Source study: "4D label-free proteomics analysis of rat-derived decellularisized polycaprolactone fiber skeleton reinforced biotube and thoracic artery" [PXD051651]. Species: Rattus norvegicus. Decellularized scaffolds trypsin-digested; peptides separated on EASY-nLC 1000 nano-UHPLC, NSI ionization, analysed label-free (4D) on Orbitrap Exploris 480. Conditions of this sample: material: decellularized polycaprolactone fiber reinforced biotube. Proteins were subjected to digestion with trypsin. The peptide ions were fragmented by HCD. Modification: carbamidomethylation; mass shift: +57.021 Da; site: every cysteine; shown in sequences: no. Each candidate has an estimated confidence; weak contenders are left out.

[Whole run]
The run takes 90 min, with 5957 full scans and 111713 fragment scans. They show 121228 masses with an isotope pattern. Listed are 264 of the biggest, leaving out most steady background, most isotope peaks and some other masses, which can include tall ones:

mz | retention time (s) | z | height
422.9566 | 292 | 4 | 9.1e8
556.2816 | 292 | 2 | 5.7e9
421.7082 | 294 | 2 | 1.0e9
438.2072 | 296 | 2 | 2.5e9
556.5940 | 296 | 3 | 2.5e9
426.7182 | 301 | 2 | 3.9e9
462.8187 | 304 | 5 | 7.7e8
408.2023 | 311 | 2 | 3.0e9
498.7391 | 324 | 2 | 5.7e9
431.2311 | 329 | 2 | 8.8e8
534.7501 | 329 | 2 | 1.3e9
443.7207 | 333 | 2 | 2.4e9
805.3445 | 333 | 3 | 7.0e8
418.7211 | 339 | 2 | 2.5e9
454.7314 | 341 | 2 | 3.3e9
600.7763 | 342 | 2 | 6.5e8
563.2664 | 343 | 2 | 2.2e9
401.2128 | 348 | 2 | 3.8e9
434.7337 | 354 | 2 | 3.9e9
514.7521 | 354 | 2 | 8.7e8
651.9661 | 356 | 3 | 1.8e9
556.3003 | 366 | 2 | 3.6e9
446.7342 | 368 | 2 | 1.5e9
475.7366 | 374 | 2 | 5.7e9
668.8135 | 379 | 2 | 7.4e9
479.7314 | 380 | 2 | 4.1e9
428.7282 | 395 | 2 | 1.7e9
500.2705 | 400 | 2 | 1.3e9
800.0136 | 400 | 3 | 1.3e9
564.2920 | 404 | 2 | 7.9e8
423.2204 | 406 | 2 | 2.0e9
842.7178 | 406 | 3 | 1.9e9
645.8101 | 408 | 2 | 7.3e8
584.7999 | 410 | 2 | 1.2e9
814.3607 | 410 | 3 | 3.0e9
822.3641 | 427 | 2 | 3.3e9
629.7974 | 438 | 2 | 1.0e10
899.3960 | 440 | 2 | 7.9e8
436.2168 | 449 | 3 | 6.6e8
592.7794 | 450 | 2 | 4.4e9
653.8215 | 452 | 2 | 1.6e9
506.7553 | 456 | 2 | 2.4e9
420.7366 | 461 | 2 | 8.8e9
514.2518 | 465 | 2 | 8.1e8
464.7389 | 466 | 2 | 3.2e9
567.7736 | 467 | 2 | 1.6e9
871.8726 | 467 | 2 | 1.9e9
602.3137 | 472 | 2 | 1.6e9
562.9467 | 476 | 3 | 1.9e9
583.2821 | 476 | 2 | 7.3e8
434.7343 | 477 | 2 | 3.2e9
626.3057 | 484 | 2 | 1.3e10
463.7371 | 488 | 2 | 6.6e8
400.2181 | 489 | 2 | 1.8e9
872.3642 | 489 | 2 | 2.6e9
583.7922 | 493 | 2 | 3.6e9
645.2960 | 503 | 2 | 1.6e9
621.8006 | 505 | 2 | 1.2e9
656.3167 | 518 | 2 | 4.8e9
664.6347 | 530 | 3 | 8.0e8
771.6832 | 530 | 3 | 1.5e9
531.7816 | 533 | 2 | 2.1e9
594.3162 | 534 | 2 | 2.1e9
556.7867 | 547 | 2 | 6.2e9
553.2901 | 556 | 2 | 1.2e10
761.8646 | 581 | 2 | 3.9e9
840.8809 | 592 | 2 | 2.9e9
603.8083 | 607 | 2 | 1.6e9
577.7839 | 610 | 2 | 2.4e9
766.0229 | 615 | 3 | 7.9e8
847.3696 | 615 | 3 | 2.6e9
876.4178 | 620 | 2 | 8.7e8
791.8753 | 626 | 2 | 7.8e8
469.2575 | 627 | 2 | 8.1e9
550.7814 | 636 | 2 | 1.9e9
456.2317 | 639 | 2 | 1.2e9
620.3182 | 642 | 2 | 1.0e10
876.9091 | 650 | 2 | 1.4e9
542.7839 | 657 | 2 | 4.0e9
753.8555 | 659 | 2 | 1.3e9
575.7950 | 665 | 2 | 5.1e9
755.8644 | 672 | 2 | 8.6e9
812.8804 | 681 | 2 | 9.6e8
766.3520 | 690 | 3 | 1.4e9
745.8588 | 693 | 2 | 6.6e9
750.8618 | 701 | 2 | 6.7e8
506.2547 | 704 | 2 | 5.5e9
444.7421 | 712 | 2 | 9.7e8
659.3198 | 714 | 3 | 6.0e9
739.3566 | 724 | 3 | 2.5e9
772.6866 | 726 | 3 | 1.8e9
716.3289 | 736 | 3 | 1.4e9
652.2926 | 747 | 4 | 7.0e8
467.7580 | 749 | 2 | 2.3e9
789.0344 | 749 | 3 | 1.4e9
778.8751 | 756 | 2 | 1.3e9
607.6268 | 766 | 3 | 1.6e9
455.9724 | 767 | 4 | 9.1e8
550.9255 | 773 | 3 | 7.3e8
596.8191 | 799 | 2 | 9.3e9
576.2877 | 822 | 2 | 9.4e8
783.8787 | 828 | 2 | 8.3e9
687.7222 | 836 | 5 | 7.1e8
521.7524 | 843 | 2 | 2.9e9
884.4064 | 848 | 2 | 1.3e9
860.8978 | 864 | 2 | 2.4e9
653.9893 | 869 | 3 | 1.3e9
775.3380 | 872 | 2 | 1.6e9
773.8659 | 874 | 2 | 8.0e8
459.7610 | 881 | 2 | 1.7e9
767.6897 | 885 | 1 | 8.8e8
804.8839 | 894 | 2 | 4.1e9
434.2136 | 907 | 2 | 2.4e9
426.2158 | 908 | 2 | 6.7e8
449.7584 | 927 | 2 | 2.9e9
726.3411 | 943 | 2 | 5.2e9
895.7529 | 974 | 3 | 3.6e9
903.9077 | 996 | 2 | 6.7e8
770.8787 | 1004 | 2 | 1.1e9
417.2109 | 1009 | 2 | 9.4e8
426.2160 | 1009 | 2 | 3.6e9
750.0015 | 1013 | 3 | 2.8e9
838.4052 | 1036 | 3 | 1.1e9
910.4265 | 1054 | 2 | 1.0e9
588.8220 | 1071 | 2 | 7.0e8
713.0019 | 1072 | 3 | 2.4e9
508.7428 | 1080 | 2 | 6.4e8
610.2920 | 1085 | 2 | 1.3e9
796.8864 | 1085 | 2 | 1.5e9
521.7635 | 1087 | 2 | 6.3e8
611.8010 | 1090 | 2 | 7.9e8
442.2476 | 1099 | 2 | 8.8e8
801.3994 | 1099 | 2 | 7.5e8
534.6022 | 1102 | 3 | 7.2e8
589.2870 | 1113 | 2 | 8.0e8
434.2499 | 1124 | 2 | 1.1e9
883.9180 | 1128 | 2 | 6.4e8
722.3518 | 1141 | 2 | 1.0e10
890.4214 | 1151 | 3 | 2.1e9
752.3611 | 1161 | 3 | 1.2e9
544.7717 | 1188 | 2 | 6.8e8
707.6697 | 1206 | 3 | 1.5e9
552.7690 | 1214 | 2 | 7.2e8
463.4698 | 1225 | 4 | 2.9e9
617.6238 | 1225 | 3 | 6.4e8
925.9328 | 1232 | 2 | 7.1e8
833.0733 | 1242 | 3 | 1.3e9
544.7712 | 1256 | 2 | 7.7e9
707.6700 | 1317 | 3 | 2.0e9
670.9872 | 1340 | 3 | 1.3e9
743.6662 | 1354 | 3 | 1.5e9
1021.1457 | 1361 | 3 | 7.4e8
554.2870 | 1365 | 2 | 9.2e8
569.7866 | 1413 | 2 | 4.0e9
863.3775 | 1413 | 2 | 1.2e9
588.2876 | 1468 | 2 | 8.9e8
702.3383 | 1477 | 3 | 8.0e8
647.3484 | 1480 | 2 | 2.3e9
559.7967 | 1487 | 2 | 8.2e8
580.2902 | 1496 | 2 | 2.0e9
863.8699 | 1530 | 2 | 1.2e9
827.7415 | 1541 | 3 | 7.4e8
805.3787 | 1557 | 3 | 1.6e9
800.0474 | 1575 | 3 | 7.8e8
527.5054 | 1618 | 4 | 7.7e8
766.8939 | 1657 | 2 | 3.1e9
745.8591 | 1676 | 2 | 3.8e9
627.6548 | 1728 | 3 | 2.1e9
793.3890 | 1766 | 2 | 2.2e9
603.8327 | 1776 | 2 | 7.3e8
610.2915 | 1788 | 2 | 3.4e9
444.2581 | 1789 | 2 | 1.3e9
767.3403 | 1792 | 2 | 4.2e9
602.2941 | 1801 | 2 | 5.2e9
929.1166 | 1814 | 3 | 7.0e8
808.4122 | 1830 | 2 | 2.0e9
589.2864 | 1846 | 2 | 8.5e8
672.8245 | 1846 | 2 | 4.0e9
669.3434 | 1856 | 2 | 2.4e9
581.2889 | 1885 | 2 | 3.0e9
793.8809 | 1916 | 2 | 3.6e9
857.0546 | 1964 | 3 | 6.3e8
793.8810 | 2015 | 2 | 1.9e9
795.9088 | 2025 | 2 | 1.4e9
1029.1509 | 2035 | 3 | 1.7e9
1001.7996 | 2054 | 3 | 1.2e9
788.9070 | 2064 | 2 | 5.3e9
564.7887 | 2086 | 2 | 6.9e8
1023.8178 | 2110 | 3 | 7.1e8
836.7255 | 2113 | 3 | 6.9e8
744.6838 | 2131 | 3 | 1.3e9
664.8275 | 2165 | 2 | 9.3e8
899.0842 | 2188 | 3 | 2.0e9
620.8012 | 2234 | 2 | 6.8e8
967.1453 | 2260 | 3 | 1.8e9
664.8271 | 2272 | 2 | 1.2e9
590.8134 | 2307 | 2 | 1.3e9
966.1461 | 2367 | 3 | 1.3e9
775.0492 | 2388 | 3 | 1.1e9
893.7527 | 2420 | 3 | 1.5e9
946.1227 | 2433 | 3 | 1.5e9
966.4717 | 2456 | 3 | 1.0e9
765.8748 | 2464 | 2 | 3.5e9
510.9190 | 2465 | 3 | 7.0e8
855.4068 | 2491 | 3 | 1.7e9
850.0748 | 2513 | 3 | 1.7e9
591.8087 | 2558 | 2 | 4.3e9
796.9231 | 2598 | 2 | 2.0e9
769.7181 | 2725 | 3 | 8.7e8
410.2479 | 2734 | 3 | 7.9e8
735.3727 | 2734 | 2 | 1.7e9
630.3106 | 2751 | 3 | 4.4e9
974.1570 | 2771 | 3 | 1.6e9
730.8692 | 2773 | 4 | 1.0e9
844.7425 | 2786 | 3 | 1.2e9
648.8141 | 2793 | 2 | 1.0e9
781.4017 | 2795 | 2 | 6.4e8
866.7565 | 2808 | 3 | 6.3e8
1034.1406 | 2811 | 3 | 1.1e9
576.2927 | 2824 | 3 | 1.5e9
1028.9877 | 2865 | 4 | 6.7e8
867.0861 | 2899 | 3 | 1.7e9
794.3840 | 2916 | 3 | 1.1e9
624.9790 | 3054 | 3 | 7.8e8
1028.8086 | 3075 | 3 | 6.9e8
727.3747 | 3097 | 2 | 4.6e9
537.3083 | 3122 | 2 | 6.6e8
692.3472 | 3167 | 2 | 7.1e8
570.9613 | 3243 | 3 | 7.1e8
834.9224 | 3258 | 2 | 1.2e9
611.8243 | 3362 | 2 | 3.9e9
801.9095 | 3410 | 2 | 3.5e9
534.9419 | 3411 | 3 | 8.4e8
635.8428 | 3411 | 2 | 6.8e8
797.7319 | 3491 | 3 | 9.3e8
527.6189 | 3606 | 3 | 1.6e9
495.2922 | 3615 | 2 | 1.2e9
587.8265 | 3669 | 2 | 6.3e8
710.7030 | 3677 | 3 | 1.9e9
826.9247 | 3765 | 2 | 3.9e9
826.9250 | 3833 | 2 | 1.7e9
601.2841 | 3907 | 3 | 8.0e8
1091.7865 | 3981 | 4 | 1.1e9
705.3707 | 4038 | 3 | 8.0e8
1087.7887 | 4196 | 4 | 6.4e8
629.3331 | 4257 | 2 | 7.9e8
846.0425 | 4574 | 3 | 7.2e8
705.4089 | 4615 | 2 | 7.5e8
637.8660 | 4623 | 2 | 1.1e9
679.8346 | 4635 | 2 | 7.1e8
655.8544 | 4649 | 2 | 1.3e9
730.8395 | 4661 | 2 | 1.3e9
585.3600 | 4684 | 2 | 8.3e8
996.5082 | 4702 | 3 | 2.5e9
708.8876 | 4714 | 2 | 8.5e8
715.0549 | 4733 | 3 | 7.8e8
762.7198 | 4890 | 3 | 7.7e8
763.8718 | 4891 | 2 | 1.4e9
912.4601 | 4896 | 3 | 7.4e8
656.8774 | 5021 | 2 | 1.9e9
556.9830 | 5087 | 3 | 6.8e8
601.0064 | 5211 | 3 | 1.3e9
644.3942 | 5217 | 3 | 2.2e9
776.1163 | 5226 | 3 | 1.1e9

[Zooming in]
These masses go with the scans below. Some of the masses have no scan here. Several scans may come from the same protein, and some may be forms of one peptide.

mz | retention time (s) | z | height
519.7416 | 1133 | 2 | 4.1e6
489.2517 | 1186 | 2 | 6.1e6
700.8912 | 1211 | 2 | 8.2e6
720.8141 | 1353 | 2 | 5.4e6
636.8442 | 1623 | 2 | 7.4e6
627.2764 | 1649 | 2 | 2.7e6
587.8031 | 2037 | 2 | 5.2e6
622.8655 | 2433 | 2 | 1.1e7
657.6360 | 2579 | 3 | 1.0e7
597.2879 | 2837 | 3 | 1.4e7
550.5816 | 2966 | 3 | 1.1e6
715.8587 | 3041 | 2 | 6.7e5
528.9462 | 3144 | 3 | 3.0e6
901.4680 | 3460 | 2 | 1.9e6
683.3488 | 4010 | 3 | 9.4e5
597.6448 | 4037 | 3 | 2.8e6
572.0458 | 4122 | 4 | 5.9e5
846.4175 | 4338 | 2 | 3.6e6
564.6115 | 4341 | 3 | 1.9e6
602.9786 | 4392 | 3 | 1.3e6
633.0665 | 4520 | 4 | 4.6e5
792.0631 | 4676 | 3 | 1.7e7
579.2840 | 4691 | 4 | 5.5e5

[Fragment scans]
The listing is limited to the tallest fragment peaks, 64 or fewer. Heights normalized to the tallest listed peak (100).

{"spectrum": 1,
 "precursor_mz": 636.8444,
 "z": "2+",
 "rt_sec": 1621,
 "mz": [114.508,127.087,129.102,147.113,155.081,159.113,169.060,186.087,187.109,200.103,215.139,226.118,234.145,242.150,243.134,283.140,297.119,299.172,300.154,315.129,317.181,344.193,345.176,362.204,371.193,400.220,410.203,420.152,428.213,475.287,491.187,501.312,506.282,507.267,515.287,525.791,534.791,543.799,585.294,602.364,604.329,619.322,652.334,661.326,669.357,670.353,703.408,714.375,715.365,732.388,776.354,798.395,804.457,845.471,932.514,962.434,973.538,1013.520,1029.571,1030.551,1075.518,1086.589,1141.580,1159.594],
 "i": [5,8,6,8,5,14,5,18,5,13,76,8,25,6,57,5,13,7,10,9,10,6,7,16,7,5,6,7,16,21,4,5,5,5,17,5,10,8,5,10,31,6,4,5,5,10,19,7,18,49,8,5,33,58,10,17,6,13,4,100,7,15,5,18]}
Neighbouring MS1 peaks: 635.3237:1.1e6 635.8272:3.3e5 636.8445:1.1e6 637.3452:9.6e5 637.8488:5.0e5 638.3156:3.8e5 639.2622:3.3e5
Assignment: LEGQLQELQSK
Reliability: almost certain, 99%
What each peak is:
y1: 147.113
y2: 234.145
y3: 362.204
y4: 475.287
y5: 604.329
y6: 732.388
y7: 845.471
y8: 973.538
y9: 1030.551
y10: 1159.594
b2: 243.134
b3: 300.154
b4: 428.213
b6: 669.357
b7: 798.395
y1-H2O: 129.102
y3-H2O: 344.193
y3-NH3: 345.176
y6-H2O: 714.375
y6-NH3: 715.365
y9-NH3: 1013.520
y9-NH3++: 507.267
y10-H2O: 1141.580
b4-H2O: 410.203
b6-NH3: 652.334
a2: 215.139
a4: 400.220
int. GQ: 186.087
int. QL: 242.150
int. EGQ-H2O: 297.119
int. GQL: 299.172
int. EGQ: 315.129
int. LQE: 371.193

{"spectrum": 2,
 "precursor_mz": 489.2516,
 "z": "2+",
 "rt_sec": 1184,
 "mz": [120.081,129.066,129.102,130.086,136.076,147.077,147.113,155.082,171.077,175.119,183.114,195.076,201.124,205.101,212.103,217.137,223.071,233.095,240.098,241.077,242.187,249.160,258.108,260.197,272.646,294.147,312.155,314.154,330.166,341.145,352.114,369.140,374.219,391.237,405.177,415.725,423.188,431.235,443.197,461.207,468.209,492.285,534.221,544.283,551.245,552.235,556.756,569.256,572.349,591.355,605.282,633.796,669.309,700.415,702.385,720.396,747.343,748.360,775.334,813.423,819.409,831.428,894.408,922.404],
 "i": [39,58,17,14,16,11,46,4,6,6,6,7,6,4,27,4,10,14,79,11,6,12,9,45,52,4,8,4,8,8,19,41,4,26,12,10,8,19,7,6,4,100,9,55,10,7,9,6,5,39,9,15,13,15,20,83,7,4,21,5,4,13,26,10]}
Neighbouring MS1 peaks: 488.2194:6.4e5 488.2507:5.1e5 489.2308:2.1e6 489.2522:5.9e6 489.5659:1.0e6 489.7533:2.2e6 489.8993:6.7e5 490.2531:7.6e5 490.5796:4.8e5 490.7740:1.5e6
Assignment: EQEVTMLK
Reliability: almost certain, 99%
What each peak is:
y1: 147.113
y2: 260.197
y3: 391.237
y4: 492.285
y5: 591.355
y6: 720.396
b2: 258.108
y1-H2O: 129.102
y1-NH3: 130.086
y2-H2O: 242.187
y6-H2O: 702.385
y7-NH3: 831.428
y7-H2O++: 415.725
b2-H2O: 240.098
b3-H2O: 369.140
b4-H2O: 468.209
b5-H2O: 569.256
int. VT-H2O: 183.114
int. VT: 201.124
int. TM-CO: 205.101
int. TM: 233.095
int. EVT-H2O: 312.155
int. EVT: 330.166
int. EVTM: 461.207

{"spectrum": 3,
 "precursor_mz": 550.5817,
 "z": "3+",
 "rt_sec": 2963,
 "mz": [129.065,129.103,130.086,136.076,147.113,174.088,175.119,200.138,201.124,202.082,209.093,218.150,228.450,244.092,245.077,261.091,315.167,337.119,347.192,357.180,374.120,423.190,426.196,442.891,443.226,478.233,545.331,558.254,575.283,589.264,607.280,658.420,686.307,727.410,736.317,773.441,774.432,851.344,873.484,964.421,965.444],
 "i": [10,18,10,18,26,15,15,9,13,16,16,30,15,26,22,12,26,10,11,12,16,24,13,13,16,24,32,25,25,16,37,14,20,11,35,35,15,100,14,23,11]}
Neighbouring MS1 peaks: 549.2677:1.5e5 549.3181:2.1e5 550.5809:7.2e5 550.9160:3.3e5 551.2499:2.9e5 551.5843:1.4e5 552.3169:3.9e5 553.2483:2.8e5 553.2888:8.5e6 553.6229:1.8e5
Assignment: NSLQDQLDEEMEAK
Reliability: almost certain, 99%
What each peak is:
y1: 147.113
y2: 218.150
y3: 347.192
y4: 478.233
y5: 607.280
y6: 736.317
y7: 851.344
y8: 964.421
b2: 202.082
b3: 315.167
b4: 443.226
b5: 558.254
b6: 686.307
y1-H2O: 129.103
y1-NH3: 130.086
y2-H2O: 200.138
y2-NH3: 201.124
y5-H2O: 589.264
b4-NH3: 426.196
a2: 174.088
int. QD: 244.092
int. DE: 245.077
int. EM: 261.091
int. DEE: 374.120

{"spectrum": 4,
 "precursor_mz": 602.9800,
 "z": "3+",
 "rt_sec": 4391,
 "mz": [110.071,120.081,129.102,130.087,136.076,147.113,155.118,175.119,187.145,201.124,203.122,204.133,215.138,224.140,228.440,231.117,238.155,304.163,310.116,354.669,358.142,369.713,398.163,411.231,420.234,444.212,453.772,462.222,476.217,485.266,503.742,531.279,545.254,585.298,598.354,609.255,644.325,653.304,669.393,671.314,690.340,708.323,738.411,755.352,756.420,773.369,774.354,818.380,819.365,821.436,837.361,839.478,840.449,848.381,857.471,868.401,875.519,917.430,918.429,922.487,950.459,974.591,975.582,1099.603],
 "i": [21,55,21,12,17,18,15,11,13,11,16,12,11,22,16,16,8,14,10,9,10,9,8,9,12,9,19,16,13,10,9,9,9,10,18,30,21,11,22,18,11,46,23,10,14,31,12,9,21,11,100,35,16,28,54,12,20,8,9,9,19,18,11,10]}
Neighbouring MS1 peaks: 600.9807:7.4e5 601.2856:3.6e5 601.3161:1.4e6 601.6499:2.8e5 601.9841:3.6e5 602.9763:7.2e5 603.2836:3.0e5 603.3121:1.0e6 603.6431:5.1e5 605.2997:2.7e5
Assignment: KLQDLASTIEVM[+15.9949]EEGK
Reliability: highly likely, 90%
What each peak is:
y1: 147.113
y2: 204.133
y4: 462.222
y5: 609.255
y6: 708.323
y6++: 354.669
y7: 837.361
y8: 950.459
b4: 485.266
b5: 598.354
b6: 669.393
b7: 756.420
b8: 857.471
b10: 1099.603
y1-H2O: 129.102
y1-NH3: 130.087
y4-H2O: 444.212
y5-CH4SO: 545.254
y6-CH4SO: 644.325
y7-CH4SO: 773.369
y7-H2O: 819.365
y12-NH3++: 653.304
y14-H2O++: 774.354
b7-H2O: 738.411
b7-H2O++: 369.713
b8-H2O: 839.478
b8-NH3: 840.449
b8-H2O++: 420.234
int. TI-CO: 187.145
int. TI: 215.138

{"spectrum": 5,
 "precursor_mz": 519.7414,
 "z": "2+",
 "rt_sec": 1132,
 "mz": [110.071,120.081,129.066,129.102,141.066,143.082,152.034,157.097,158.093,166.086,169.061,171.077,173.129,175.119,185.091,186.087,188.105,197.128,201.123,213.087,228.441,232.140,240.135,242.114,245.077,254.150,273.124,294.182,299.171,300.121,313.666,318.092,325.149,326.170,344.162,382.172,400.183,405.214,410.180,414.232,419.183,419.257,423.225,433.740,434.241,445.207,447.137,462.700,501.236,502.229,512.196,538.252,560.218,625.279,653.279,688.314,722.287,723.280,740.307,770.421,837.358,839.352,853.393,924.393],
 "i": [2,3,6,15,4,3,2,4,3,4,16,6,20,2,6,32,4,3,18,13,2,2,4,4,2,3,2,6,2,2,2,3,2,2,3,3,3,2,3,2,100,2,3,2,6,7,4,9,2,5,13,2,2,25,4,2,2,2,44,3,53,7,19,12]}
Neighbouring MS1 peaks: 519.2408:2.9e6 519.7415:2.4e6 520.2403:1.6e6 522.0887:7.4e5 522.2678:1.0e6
Assignment: GQLSDDEKF
Reliability: almost certain, 99%
What each peak is:
y1: 166.086
y2: 294.182
y3: 423.225
y4: 538.252
y5: 653.279
y6: 740.307
y7: 853.393
b2: 186.087
b3: 299.171
b5: 501.236
y3-H2O: 405.214
y6-NH3: 723.280
b2-NH3: 169.061
a2: 158.093
int. SDD: 318.092
int. SDDE: 447.137
imm F: 120.081

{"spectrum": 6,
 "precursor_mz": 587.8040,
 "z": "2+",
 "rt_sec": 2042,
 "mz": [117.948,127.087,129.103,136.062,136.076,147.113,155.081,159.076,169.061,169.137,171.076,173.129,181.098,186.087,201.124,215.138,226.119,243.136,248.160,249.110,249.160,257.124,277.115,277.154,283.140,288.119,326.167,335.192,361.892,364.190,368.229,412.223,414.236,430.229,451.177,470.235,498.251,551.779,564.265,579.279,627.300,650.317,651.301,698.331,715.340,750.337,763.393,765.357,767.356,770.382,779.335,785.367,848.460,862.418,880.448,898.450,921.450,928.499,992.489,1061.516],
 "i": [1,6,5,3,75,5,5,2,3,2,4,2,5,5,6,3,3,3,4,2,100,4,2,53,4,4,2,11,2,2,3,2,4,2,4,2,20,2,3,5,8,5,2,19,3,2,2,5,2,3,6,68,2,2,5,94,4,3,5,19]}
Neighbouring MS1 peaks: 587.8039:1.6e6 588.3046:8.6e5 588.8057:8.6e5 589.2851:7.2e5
Assignment: LYLSAEYSTK
Reliability: almost certain, 99%
What each peak is:
y1: 147.113
y2: 248.160
y3: 335.192
y4: 498.251
y5: 627.300
y6: 698.331
y7: 785.367
y8: 898.450
y9: 1061.516
b2: 277.154
y1-H2O: 129.103
y7-H2O: 767.356
y8-H2O: 880.448
a2: 249.160
int. SA: 159.076
int. LS-CO: 173.129
int. LS: 201.124
int. SAE: 288.119
imm Y: 136.076

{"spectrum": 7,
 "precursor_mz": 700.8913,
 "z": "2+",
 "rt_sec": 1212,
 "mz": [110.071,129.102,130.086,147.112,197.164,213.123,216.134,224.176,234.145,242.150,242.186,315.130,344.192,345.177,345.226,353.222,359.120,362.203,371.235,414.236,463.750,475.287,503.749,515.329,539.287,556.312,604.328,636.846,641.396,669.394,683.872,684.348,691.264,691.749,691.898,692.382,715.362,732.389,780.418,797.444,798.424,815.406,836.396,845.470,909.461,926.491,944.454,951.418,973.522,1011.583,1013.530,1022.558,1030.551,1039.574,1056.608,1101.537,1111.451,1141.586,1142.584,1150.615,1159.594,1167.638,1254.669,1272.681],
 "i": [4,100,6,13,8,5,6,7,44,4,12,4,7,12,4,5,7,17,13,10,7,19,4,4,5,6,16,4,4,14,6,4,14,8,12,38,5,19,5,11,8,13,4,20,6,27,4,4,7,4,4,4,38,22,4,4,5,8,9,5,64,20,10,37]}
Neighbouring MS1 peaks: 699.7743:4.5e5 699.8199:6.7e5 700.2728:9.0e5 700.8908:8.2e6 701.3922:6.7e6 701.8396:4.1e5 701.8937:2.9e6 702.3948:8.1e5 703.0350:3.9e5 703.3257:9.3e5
Against scan 1, this peptide measures about 128.09 Da heavier. Shared peaks include scan 1's y3, y4, y5, y6, y7, y8, y9 and y10. Moved by the same mass: scan 1's b4 to 556.312 (b5 here), b6 to 797.444 (b7 here), b7 to 926.491 (b8 here).
Assignment: KLEGQLQELQSK
Reliability: almost certain, 99%
What each peak is:
y1: 147.112
y2: 234.145
y3: 362.203
y4: 475.287
y5: 604.328
y6: 732.389
y7: 845.470
y8: 973.522
y9: 1030.551
y10: 1159.594
y11: 1272.681
y11++: 636.846
b2: 242.186
b5: 556.312
b6: 669.394
b7: 797.444
b8: 926.491
b8++: 463.750
b9: 1039.574
b10: 1167.638
b11: 1254.669
y1-H2O: 129.102
y1-NH3: 130.086
y2-H2O: 216.134
y3-H2O: 344.192
y3-NH3: 345.177
y6-NH3: 715.362
y7-H2O++: 414.236
y9-NH3: 1013.530
y10-H2O: 1141.586
b2-H2O: 224.176
b3-H2O: 353.222
b5-NH3: 539.287
b7-NH3: 780.418
b8-NH3: 909.461
b9-NH3: 1022.558
b10-NH3: 1150.615
a6: 641.396
a9: 1011.583
precursor-NH3++: 692.382
int. QL: 242.150
int. EGQ: 315.130
y10-H2O isotope: 1142.584

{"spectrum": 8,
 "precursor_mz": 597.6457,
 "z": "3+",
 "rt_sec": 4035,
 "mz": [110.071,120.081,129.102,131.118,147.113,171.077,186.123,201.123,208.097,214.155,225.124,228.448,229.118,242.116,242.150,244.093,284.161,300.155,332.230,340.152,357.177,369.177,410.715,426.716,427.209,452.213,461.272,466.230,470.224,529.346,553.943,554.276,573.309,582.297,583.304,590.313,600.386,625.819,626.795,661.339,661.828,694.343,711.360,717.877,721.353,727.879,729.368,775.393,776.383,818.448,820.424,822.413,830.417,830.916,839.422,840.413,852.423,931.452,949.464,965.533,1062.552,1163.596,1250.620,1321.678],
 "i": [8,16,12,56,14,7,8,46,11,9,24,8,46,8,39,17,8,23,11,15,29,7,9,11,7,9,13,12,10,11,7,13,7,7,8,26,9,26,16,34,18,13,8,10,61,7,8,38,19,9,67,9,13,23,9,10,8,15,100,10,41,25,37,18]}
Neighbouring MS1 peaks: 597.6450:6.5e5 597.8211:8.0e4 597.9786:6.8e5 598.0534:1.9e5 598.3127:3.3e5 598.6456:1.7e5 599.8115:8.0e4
Assignment: LQDLASTIEVMEEGKK
Reliability: almost certain, 99%
What each peak is:
y1: 147.113
y3: 332.230
y4: 461.272
y5: 590.313
y6: 721.353
y7: 820.424
y7++: 410.715
y8: 949.464
y9: 1062.552
y10: 1163.596
y10++: 582.297
y11: 1250.620
y11++: 625.819
y12: 1321.678
y12++: 661.339
y13++: 717.877
y14++: 775.393
y15++: 839.422
b2: 242.150
b3: 357.177
y1-H2O: 129.102
y8-H2O: 931.452
y8-H2O++: 466.230
y15-H2O++: 830.417
y15-NH3++: 830.916
b2-NH3: 225.124
b3-NH3: 340.152
b7-H2O: 711.360
a2: 214.155
int. GK: 186.123
int. DL-CO: 201.123
int. DL: 229.118
int. QD: 244.093
int. DLA: 300.155

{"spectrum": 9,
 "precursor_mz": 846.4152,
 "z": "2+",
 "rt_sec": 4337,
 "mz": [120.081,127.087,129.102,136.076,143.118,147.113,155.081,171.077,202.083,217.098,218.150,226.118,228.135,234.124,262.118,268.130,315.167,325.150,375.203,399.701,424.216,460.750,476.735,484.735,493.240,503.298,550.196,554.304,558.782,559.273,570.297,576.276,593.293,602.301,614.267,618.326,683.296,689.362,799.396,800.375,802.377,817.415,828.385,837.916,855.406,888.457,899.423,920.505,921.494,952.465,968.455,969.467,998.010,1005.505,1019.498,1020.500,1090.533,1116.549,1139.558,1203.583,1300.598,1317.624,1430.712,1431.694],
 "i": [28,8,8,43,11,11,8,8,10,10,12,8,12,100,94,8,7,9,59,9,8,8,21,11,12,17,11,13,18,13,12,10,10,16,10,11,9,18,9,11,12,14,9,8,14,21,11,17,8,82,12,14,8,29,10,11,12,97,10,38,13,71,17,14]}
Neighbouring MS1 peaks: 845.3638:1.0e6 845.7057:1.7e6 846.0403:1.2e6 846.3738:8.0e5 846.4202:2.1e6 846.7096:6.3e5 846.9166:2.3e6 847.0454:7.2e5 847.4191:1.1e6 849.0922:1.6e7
Assignment: NFINSPMAQADWVAK
Reliability: almost certain, 99%
What each peak is:
y1: 147.113
y2: 218.150
y4: 503.298
y5: 618.326
y6: 689.362
y7: 817.415
y8: 888.457
y9: 1019.498
y10: 1116.549
y10++: 558.782
y11: 1203.583
y12: 1317.624
y13: 1430.712
b2: 262.118
b3: 375.203
b5: 576.276
y1-H2O: 129.102
y11-H2O++: 593.293
y12-NH3: 1300.598
a2: 234.124
int. NS: 202.083
int. IN: 228.135
int. INS: 315.167
imm F: 120.081
y9 isotope: 1020.500

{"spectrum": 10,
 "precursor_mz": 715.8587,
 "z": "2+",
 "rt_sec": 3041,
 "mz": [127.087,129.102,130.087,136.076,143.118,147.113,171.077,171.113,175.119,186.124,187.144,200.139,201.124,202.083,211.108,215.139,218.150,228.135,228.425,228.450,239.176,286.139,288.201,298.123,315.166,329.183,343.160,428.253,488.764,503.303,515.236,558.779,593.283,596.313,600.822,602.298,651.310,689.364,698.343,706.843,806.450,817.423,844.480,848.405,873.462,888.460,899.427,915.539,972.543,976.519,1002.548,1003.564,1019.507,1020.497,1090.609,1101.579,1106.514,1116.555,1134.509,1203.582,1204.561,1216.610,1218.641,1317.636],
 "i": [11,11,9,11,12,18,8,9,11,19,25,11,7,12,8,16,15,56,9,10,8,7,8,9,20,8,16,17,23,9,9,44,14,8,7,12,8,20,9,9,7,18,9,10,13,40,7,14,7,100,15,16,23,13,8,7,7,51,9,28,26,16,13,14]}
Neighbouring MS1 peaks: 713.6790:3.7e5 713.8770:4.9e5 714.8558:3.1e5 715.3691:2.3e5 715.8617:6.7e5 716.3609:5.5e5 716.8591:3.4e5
Relative to scan 9, this peptide measures about 261.11 Da lighter. The peaks in common include that scan's y6, y7, y8, y9, y10, y10++, y11 and y12. Shifted by that mass: that scan's b5 to 315.166 (b3 here).
Assignment: INSPMAQADWVAK
Reliability: almost certain, 99%
What each peak is:
y1: 147.113
y2: 218.150
y4: 503.303
y6: 689.364
y7: 817.423
y8: 888.460
y9: 1019.507
y10: 1116.555
y10++: 558.779
y11: 1203.582
y11++: 602.298
y12: 1317.636
b2: 228.135
b3: 315.166
y1-H2O: 129.102
y1-NH3: 130.087
y2-NH3: 201.124
y11-H2O++: 593.283
b2-NH3: 211.108
a2: 200.139
int. VA-CO: 143.118
int. VA: 171.113
int. NS: 202.083

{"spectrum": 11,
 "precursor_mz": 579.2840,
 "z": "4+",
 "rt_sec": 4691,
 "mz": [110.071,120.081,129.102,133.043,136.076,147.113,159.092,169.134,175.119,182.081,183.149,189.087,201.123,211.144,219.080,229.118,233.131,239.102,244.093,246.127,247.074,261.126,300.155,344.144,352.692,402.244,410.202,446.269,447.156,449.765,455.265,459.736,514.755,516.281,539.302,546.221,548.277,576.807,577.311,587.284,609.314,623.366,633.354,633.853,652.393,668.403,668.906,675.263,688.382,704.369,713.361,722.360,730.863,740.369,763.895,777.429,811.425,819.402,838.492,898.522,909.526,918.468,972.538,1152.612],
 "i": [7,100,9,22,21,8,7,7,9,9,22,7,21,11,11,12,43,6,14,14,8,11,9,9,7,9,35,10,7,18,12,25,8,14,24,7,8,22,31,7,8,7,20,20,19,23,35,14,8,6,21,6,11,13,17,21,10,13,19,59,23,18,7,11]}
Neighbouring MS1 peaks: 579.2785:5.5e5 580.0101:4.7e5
Assignment: VEDMAELTCLNEASVLHNLR
Reliability: almost certain, 99%
What each peak is:
y1: 175.119
y3: 402.244
y4: 539.302
y5: 652.393
y7: 838.492
y8: 909.526
y8++: 455.265
y10: 1152.612
y10++: 576.807
y11++: 633.354
y12++: 713.361
y13++: 763.895
b2: 229.118
b3: 344.144
b5: 546.221
b6: 675.263
y12-H2O++: 704.369
y14-H2O++: 811.425
a2: 201.123
int. EDMA: 447.156
imm H: 110.071
imm C(cam): 133.043
y10++ isotope: 577.311
y11++ isotope: 633.853

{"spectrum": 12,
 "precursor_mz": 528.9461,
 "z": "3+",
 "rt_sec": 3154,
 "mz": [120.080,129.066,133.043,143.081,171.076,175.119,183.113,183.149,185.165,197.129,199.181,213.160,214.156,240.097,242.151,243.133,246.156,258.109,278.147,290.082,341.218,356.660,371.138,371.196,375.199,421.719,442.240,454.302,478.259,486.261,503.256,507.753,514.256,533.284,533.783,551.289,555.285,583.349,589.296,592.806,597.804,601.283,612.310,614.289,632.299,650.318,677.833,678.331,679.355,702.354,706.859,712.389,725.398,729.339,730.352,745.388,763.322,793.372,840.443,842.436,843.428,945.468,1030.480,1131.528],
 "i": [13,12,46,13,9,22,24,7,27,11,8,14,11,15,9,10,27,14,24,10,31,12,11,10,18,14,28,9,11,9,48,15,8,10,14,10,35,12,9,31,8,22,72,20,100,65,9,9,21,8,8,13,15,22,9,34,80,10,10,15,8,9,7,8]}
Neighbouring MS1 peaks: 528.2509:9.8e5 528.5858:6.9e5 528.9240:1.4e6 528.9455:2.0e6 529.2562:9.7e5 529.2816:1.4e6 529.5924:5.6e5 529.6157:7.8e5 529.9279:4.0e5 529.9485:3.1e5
Assignment: IVQLEEQIEQEAR
Reliability: almost certain, 99%
What each peak is:
y1: 175.119
y2: 246.156
y3: 375.199
y4: 503.256
y5: 632.299
y6: 745.388
y9: 1131.528
b2: 213.160
b3: 341.218
b4: 454.302
b5: 583.349
b6: 712.389
b7: 840.443
y5-H2O: 614.289
y11-H2O++: 677.833
y11-NH3++: 678.331
a2: 185.165

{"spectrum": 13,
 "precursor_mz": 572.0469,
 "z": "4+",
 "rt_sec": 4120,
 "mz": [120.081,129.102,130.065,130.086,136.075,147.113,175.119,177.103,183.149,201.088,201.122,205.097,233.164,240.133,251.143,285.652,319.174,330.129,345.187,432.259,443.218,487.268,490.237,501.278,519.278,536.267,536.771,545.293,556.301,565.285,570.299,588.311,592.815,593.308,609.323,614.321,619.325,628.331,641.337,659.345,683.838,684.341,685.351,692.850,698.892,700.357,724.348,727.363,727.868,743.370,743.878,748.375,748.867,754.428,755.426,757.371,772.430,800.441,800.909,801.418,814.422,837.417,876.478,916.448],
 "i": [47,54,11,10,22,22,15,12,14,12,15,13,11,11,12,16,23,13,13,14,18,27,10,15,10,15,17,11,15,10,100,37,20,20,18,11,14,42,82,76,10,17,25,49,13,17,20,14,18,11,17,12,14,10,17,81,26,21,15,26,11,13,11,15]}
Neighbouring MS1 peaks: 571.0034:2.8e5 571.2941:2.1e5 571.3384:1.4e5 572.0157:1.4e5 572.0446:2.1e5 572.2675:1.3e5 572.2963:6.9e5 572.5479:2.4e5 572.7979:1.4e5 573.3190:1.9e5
Assignment: KQADLEKEELAEELASS[-18.0106]LSGR
Reliability: more likely than not, 75%
Not ruled out: KQADLEKEELAEELAS[-18.0106]SLSGR - less likely, 15%
What each peak is, assuming the first:
y1: 175.119
y3: 319.174
y4: 432.259
y5: 501.278
y5++: 251.143
y6: 588.311
y7: 659.345
y8: 772.430
y15++: 800.909
b4: 443.218
b5: 556.301
b6: 685.351
b9++: 536.267
b10++: 592.815
b11++: 628.331
b12++: 692.850
b13++: 757.371
y6-H2O: 570.299
y6-H2O++: 285.652
y7-H2O: 641.337
y8-H2O: 754.428
y14-H2O++: 727.868
b2-NH3: 240.133
b2-H2O++: 120.081
b11-H2O++: 619.325
b12-H2O++: 683.838
b12-NH3++: 684.341
b13-H2O++: 748.375
b13-NH3++: 748.867
int. AE: 201.088
int. LS: 201.122
int. AEE: 330.129
b9++ isotope: 536.771

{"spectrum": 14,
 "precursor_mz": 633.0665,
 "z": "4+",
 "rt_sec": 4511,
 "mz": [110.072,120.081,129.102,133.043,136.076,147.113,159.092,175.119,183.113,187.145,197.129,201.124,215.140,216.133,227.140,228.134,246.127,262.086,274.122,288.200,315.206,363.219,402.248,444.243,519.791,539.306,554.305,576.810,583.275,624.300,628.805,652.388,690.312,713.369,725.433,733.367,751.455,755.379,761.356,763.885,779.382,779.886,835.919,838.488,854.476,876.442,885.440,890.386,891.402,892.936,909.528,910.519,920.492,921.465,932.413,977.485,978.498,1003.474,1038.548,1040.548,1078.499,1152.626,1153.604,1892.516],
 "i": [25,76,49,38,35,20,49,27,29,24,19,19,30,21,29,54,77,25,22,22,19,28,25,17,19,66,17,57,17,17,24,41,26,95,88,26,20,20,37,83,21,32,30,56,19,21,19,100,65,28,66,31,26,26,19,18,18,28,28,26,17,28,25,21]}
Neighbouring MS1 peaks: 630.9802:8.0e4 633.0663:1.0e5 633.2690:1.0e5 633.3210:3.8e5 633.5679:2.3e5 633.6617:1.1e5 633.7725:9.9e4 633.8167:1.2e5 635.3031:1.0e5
Compared with scan 11, the neutral mass is about 215.13 Da heavier. Recurring here: scan 11's y4, y5, y7, y8, y10, y10++, y12++ and y13++. Shifted by that mass: that scan's b2 to 444.243 (b4 here), b5 to 761.356 (b7 here), b6 to 890.386 (b8 here).
Assignment: SKVEDMAELTCLNEASVLHNLR
Reliability: almost certain, 99%
What each peak is:
y1: 175.119
y2: 288.200
y3: 402.248
y4: 539.306
y5: 652.388
y6: 751.455
y7: 838.488
y8: 909.528
y9++: 519.791
y10: 1152.626
y10++: 576.810
y12++: 713.369
y13++: 763.885
b2: 216.133
b3: 315.206
b4: 444.243
b6: 690.312
b7: 761.356
b8: 890.386
b9: 1003.474
y13-NH3++: 755.379
y15-NH3++: 876.442
y17-NH3++: 977.485
precursor-NH3++++: 628.805
int. LT-CO: 187.145
int. LT-H2O: 197.129
int. LT: 215.140
int. LN: 228.134
int. CL-CO: 246.127
int. TC: 262.086
int. CL: 274.122
imm H: 110.072
imm C(cam): 133.043

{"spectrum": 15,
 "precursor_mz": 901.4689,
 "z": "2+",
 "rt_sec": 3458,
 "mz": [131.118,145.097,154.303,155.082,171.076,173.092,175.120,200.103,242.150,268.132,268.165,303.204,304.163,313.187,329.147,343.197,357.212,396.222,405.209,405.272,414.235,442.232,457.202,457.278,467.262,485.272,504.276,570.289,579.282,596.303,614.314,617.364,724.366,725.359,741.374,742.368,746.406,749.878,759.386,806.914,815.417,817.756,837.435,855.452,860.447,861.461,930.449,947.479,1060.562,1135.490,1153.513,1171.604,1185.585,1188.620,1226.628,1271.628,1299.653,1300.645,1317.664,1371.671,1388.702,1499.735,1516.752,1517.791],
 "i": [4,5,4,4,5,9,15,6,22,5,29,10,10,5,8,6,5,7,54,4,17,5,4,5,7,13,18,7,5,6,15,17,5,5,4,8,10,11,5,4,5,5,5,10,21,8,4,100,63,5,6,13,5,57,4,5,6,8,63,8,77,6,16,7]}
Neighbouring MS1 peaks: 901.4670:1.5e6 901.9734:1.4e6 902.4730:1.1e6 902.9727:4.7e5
Assignment: ATLQAEQLSNELVTER
Reliability: almost certain, 99%
What each peak is:
y1: 175.120
y2: 304.163
y3: 405.209
y4: 504.276
y5: 617.364
y6: 746.406
y7: 860.447
y8: 947.479
y9: 1060.562
y10: 1188.620
y11: 1317.664
y12: 1388.702
y13: 1516.752
y14++: 815.417
b2: 173.092
b4: 414.235
b5: 485.272
b6: 614.314
b7: 742.368
b8: 855.452
b11: 1185.585
y8-NH3: 930.449
y10-NH3: 1171.604
y11-H2O: 1299.653
y11-NH3: 1300.645
y12-NH3: 1371.671
y13-NH3: 1499.735
y13-H2O++: 749.878
y14-NH3++: 806.914
b2-H2O: 155.082
b3-H2O: 268.165
b4-H2O: 396.222
b5-H2O: 467.262
b6-H2O: 596.303
b7-H2O: 724.366
a2: 145.097
a5: 457.278
int. QA: 200.103
int. LQ: 242.150
int. LQA: 313.187
int. QAE: 329.147
int. TLQ: 343.197
int. LQAE: 442.232
int. QAEQ: 457.202

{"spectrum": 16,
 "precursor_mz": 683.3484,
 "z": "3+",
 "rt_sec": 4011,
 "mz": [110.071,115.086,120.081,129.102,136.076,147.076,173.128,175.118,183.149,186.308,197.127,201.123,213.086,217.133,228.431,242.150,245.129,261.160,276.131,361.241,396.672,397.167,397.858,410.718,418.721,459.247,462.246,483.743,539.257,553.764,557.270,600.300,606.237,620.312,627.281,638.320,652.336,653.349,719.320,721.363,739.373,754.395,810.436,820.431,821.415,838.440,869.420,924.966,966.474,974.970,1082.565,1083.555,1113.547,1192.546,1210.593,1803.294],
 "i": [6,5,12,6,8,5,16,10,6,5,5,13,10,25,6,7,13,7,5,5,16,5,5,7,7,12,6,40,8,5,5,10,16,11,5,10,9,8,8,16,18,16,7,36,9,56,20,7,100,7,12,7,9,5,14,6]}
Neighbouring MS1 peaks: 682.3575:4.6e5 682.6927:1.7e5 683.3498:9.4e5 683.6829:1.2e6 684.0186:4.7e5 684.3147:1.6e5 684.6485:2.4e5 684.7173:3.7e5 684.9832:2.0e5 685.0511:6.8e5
Assignment: VTGSGHISVPFPDTYEITK
Reliability: almost certain, 99%
What each peak is:
y3: 361.241
y5: 653.349
y6: 754.395
y7: 869.420
y8: 966.474
y8++: 483.743
y9: 1113.547
y9++: 557.270
y10: 1210.593
y18++: 974.970
b2: 201.123
b6: 539.257
b7: 652.336
b8: 739.373
b9: 838.440
b11: 1082.565
y1-H2O: 129.102
b8-H2O: 721.363
b9-H2O: 820.431
b9-H2O++: 410.718
b10-H2O++: 459.247
a2: 173.128
int. VP: 197.127
int. PD: 213.086
int. PF-CO: 217.133
int. PF: 245.129
int. PDTYE: 606.237
int. PDTYEI: 719.320
imm H: 110.071
imm F: 120.081
imm Y: 136.076

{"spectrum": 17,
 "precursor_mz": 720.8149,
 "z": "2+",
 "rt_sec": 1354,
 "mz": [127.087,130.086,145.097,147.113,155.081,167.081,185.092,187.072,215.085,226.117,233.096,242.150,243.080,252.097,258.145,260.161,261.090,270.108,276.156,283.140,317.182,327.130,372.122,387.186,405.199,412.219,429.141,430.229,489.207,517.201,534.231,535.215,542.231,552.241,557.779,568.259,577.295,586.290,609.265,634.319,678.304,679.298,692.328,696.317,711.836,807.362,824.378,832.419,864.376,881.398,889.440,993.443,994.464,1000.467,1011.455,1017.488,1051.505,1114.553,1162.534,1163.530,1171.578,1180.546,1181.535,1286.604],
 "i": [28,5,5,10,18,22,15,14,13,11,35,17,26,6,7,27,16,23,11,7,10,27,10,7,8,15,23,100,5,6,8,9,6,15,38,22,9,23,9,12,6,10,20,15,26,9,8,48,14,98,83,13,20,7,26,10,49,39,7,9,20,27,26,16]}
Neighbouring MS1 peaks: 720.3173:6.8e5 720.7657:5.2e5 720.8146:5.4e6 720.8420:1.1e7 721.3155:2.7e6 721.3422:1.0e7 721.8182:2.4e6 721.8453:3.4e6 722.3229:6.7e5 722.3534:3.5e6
Assignment: EMEGLGQQYEEK
Reliability: highly likely, 90%
What each peak is:
y1: 147.113
y2: 276.156
y3: 405.199
y4: 568.259
y5: 696.317
y6: 824.378
y7: 881.398
y9: 1051.505
y10: 1180.546
b2: 261.090
y1-NH3: 130.086
y2-H2O: 258.145
y3-H2O: 387.186
y5-H2O: 678.304
y5-NH3: 679.298
y7-NH3: 864.376
y10-H2O: 1162.534
y10-NH3: 1163.530
b2-H2O: 243.080
b3-H2O: 372.122
b4-H2O: 429.141
b5-H2O: 542.231
a2: 233.096

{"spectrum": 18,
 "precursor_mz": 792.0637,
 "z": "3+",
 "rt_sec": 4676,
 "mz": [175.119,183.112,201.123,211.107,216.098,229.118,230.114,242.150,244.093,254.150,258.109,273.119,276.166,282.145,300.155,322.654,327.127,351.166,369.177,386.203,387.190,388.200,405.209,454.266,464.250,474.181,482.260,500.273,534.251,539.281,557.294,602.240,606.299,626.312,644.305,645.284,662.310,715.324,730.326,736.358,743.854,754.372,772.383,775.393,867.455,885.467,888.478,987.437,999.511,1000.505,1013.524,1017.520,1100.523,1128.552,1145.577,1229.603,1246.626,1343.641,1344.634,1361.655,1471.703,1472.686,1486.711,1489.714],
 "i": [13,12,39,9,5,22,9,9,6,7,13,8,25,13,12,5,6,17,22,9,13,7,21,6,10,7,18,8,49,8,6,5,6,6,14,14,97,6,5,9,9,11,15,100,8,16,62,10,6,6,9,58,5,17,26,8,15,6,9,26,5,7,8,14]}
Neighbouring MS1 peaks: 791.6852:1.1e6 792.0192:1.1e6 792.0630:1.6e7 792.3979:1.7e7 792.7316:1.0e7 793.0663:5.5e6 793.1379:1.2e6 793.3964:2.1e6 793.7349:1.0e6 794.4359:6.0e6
Assignment: EVASLGSQLQDTQELLQEETR
Reliability: almost certain, 99%
What each peak is:
y1: 175.119
y2: 276.166
y3: 405.209
y4: 534.251
y5: 662.310
y6: 775.393
y6++: 388.200
y7: 888.478
y8: 1017.520
y9: 1145.577
y10: 1246.626
y11: 1361.655
y12: 1489.714
b2: 229.118
b3: 300.155
b4: 387.190
b5: 500.273
b6: 557.294
b8: 772.383
b9: 885.467
b10: 1013.524
b11: 1128.552
b12: 1229.603
b14: 1486.711
y5-H2O: 644.305
y5-NH3: 645.284
y5-H2O++: 322.654
y8-H2O: 999.511
y11-H2O: 1343.641
y11-NH3: 1344.634
y12-H2O: 1471.703
y12-NH3: 1472.686
y12-H2O++: 736.358
b2-H2O: 211.107
b3-H2O: 282.145
b4-H2O: 369.177
b5-H2O: 482.260
b6-H2O: 539.281
b7-H2O: 626.312
b8-H2O: 754.372
b9-H2O: 867.455
a2: 201.123
int. SQ: 216.098
int. TQ: 230.114
int. QL: 242.150
int. QD: 244.093
int. QE: 258.109
int. GSQ: 273.119
int. LGSQ: 386.203
int. DTQE: 474.181
y8-H2O isotope: 1000.505

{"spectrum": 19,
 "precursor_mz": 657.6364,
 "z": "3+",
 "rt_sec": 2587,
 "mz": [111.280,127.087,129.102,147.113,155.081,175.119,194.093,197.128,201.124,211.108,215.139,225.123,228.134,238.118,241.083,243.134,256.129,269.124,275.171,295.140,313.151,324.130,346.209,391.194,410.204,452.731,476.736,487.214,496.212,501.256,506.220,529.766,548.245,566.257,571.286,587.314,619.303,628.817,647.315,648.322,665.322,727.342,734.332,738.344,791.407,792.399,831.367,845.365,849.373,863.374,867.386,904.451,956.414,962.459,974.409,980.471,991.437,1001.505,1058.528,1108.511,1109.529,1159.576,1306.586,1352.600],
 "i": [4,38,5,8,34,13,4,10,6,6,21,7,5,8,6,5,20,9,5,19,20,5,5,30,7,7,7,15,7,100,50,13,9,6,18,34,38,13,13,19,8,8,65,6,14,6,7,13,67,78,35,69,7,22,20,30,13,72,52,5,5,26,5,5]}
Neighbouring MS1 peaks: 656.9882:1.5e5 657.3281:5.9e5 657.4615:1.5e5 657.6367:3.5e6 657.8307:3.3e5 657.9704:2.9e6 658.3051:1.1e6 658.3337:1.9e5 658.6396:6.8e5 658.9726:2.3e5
Assignment: ELEGHVSDLQEDLDSER
Reliability: almost certain, 99%
What each peak is:
y1: 175.119
y3: 391.194
y4: 506.220
y5: 619.303
y6: 734.332
y7: 863.374
y8: 991.437
y11: 1306.586
b2: 243.134
b5: 566.257
b6: 665.322
b8: 867.386
b9: 980.471
b12: 1352.600
y7-H2O: 845.365
y8-NH3: 974.409
y8-H2O++: 487.214
b2-H2O: 225.123
b5-H2O: 548.245
b6-H2O: 647.315
b8-H2O: 849.373
b9-H2O: 962.459
a2: 215.139
int. EGH: 324.130

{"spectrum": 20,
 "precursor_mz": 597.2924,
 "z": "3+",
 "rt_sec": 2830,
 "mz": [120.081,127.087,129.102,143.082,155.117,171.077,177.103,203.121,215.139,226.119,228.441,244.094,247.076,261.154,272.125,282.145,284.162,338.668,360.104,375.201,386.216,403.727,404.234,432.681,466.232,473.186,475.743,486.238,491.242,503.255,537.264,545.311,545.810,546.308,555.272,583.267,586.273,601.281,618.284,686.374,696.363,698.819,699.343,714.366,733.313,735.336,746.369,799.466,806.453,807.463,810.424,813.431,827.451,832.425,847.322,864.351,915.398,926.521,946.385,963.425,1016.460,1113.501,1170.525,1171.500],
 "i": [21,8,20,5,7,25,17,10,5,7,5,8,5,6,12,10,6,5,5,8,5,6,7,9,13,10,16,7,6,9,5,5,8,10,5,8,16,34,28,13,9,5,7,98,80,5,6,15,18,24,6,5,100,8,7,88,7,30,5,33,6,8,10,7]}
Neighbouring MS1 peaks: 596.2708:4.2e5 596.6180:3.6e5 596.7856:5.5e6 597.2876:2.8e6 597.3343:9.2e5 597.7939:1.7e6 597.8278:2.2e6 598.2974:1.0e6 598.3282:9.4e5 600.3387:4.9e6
Assignment: KLEDDILVMDDQNNK
Reliability: almost certain, 99%
What each peak is:
y2: 261.154
y3: 375.201
y4: 503.255
y5: 618.284
y6: 733.313
y7: 864.351
y7++: 432.681
y8: 963.425
b5: 601.281
b6: 714.366
b7: 827.451
b8: 926.521
y1-H2O: 129.102
y4-NH3: 486.238
y7-NH3: 847.322
y8-NH3: 946.385
b5-H2O: 583.267
b6-H2O: 696.363
b7-NH3: 810.424
b12-H2O++: 699.343
a6: 686.374
int. DQ: 244.094
int. MD: 247.076
int. EDD: 360.104
int. LEDD: 473.186

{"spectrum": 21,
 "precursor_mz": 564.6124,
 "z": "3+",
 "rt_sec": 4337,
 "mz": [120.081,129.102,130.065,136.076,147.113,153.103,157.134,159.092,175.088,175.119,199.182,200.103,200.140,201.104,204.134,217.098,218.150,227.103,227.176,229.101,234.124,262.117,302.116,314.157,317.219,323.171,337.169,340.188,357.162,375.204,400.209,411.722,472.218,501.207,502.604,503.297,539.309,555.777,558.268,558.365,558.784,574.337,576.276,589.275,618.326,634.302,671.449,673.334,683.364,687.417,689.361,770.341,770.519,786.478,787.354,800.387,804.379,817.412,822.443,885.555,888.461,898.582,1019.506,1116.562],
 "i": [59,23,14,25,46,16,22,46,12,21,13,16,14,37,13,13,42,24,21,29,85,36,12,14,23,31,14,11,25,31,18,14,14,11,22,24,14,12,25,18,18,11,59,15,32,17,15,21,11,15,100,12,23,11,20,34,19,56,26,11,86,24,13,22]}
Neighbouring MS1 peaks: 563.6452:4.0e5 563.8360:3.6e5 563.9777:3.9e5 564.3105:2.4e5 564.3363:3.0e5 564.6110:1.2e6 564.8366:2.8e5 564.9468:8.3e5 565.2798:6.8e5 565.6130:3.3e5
Same neutral mass as scan 9, in a different charge state and at about the same time. Shared peaks include that scan's y4, y5, y6, y7, y8, y9, y10 and y10++.
Assignment: NFINSPMAQADWVAK
Reliability: almost certain, 99%
What each peak is:
y1: 147.113
y2: 218.150
y3: 317.219
y4: 503.297
y5: 618.326
y6: 689.361
y7: 817.412
y8: 888.461
y9: 1019.506
y10: 1116.562
y10++: 558.784
b2: 262.117
b3: 375.204
b5: 576.276
b6: 673.334
b7: 804.379
y1-H2O: 129.102
y2-H2O: 200.140
y7-NH3: 800.387
y7-H2O++: 400.209
b4-NH3: 472.218
b5-H2O: 558.268
b7-NH3: 787.354
a2: 234.124
int. AQ: 200.103
int. PM-CO: 201.104
int. PM: 229.101
int. DW: 302.116
int. QADW: 501.207
imm F: 120.081
imm W: 159.092

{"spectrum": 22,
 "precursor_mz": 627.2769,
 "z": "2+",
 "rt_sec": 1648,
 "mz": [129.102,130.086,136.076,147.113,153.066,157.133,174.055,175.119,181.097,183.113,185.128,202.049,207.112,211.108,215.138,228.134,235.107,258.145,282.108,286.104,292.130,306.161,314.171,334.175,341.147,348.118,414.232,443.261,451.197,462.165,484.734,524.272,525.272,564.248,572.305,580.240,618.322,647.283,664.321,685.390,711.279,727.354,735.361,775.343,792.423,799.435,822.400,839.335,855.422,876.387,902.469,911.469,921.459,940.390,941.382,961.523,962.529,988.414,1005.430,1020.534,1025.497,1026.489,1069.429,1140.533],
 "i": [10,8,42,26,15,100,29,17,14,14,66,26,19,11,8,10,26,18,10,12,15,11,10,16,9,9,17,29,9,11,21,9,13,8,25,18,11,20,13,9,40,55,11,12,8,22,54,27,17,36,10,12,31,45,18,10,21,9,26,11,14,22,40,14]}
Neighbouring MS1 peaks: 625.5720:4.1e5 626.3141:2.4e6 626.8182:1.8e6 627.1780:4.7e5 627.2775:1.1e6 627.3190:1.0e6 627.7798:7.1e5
Assignment: ALETQMEEM[+15.9949]R
Reliability: highly likely, 85%
Not ruled out: ALETQM[+15.9949]EEMR - less likely, 15%
What each peak is, assuming the first:
y1: 175.119
y3: 451.197
y4: 580.240
y5: 711.279
y6: 839.335
y7: 940.390
y8: 1069.429
b2: 185.128
b3: 314.171
y5-CH4SO: 647.283
y6-CH4SO: 775.343
y7-CH4SO: 876.387
y8-CH4SO: 1005.430
a2: 157.133

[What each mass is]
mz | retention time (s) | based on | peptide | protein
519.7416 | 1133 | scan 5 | GQLSDDEKF | Myh11
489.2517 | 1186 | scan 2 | EQEVTMLK | Myh11
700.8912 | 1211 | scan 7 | KLEGQLQELQSK | Myh11
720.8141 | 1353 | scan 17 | EMEGLGQQYEEK | Myh11
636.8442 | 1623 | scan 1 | LEGQLQELQSK | Myh11
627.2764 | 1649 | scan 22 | ALETQMEEM[+15.9949]R (site uncertain) | Myh11
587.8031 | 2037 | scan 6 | LYLSAEYSTK | Spcs3
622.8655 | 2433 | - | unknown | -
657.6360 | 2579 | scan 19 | ELEGHVSDLQEDLDSER | Myh11
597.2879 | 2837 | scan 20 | KLEDDILVMDDQNNK | Myh11
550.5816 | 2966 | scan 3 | NSLQDQLDEEMEAK | Myh11
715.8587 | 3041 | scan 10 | INSPMAQADWVAK | Myh11
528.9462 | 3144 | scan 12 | IVQLEEQIEQEAR | Myh11
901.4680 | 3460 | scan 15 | ATLQAEQLSNELVTER | Myh11
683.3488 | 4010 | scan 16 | VTGSGHISVPFPDTYEITK | Spcs3
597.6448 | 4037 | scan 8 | LQDLASTIEVMEEGKK | Myh11
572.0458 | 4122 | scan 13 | KQADLEKEELAEELASS[-18.0106]LSGR (site uncertain) | Myh11
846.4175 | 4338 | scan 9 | NFINSPMAQADWVAK | Myh11
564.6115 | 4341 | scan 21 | NFINSPMAQADWVAK | Myh11
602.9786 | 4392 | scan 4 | KLQDLASTIEVM[+15.9949]EEGK | Myh11
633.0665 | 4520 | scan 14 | SKVEDMAELTCLNEASVLHNLR | Myh11
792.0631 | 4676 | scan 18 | EVASLGSQLQDTQELLQEETR | Myh11
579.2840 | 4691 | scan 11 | VEDMAELTCLNEASVLHNLR | Myh11

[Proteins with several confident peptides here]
- Scans 1, 2, 3, 4, 5, 7, 8, 9, 10, 11, 12, 13, 14, 15, 17, 18, 19, 20, 21 and 22: 19 peptides of Myosin heavy chain 11 (Myh11, A0A8I5ZNN9). These scans cover residues 5-13, 19-33, 85-106, 989-1003, 1122-1138, 1180-1187, 1263-1274, 1316-1336, 1353-1366, 1386-1402, 1407-1418, 1543-1552, 1711-1731, 1769-1784 and 1830-1842 of its 1980 residues.
- Scans 6 and 16: 2 peptides of Signal peptidase complex subunit 3 (Spcs3, D3ZF12). These scans cover residues 90-99 and 163-181 of its 183 residues.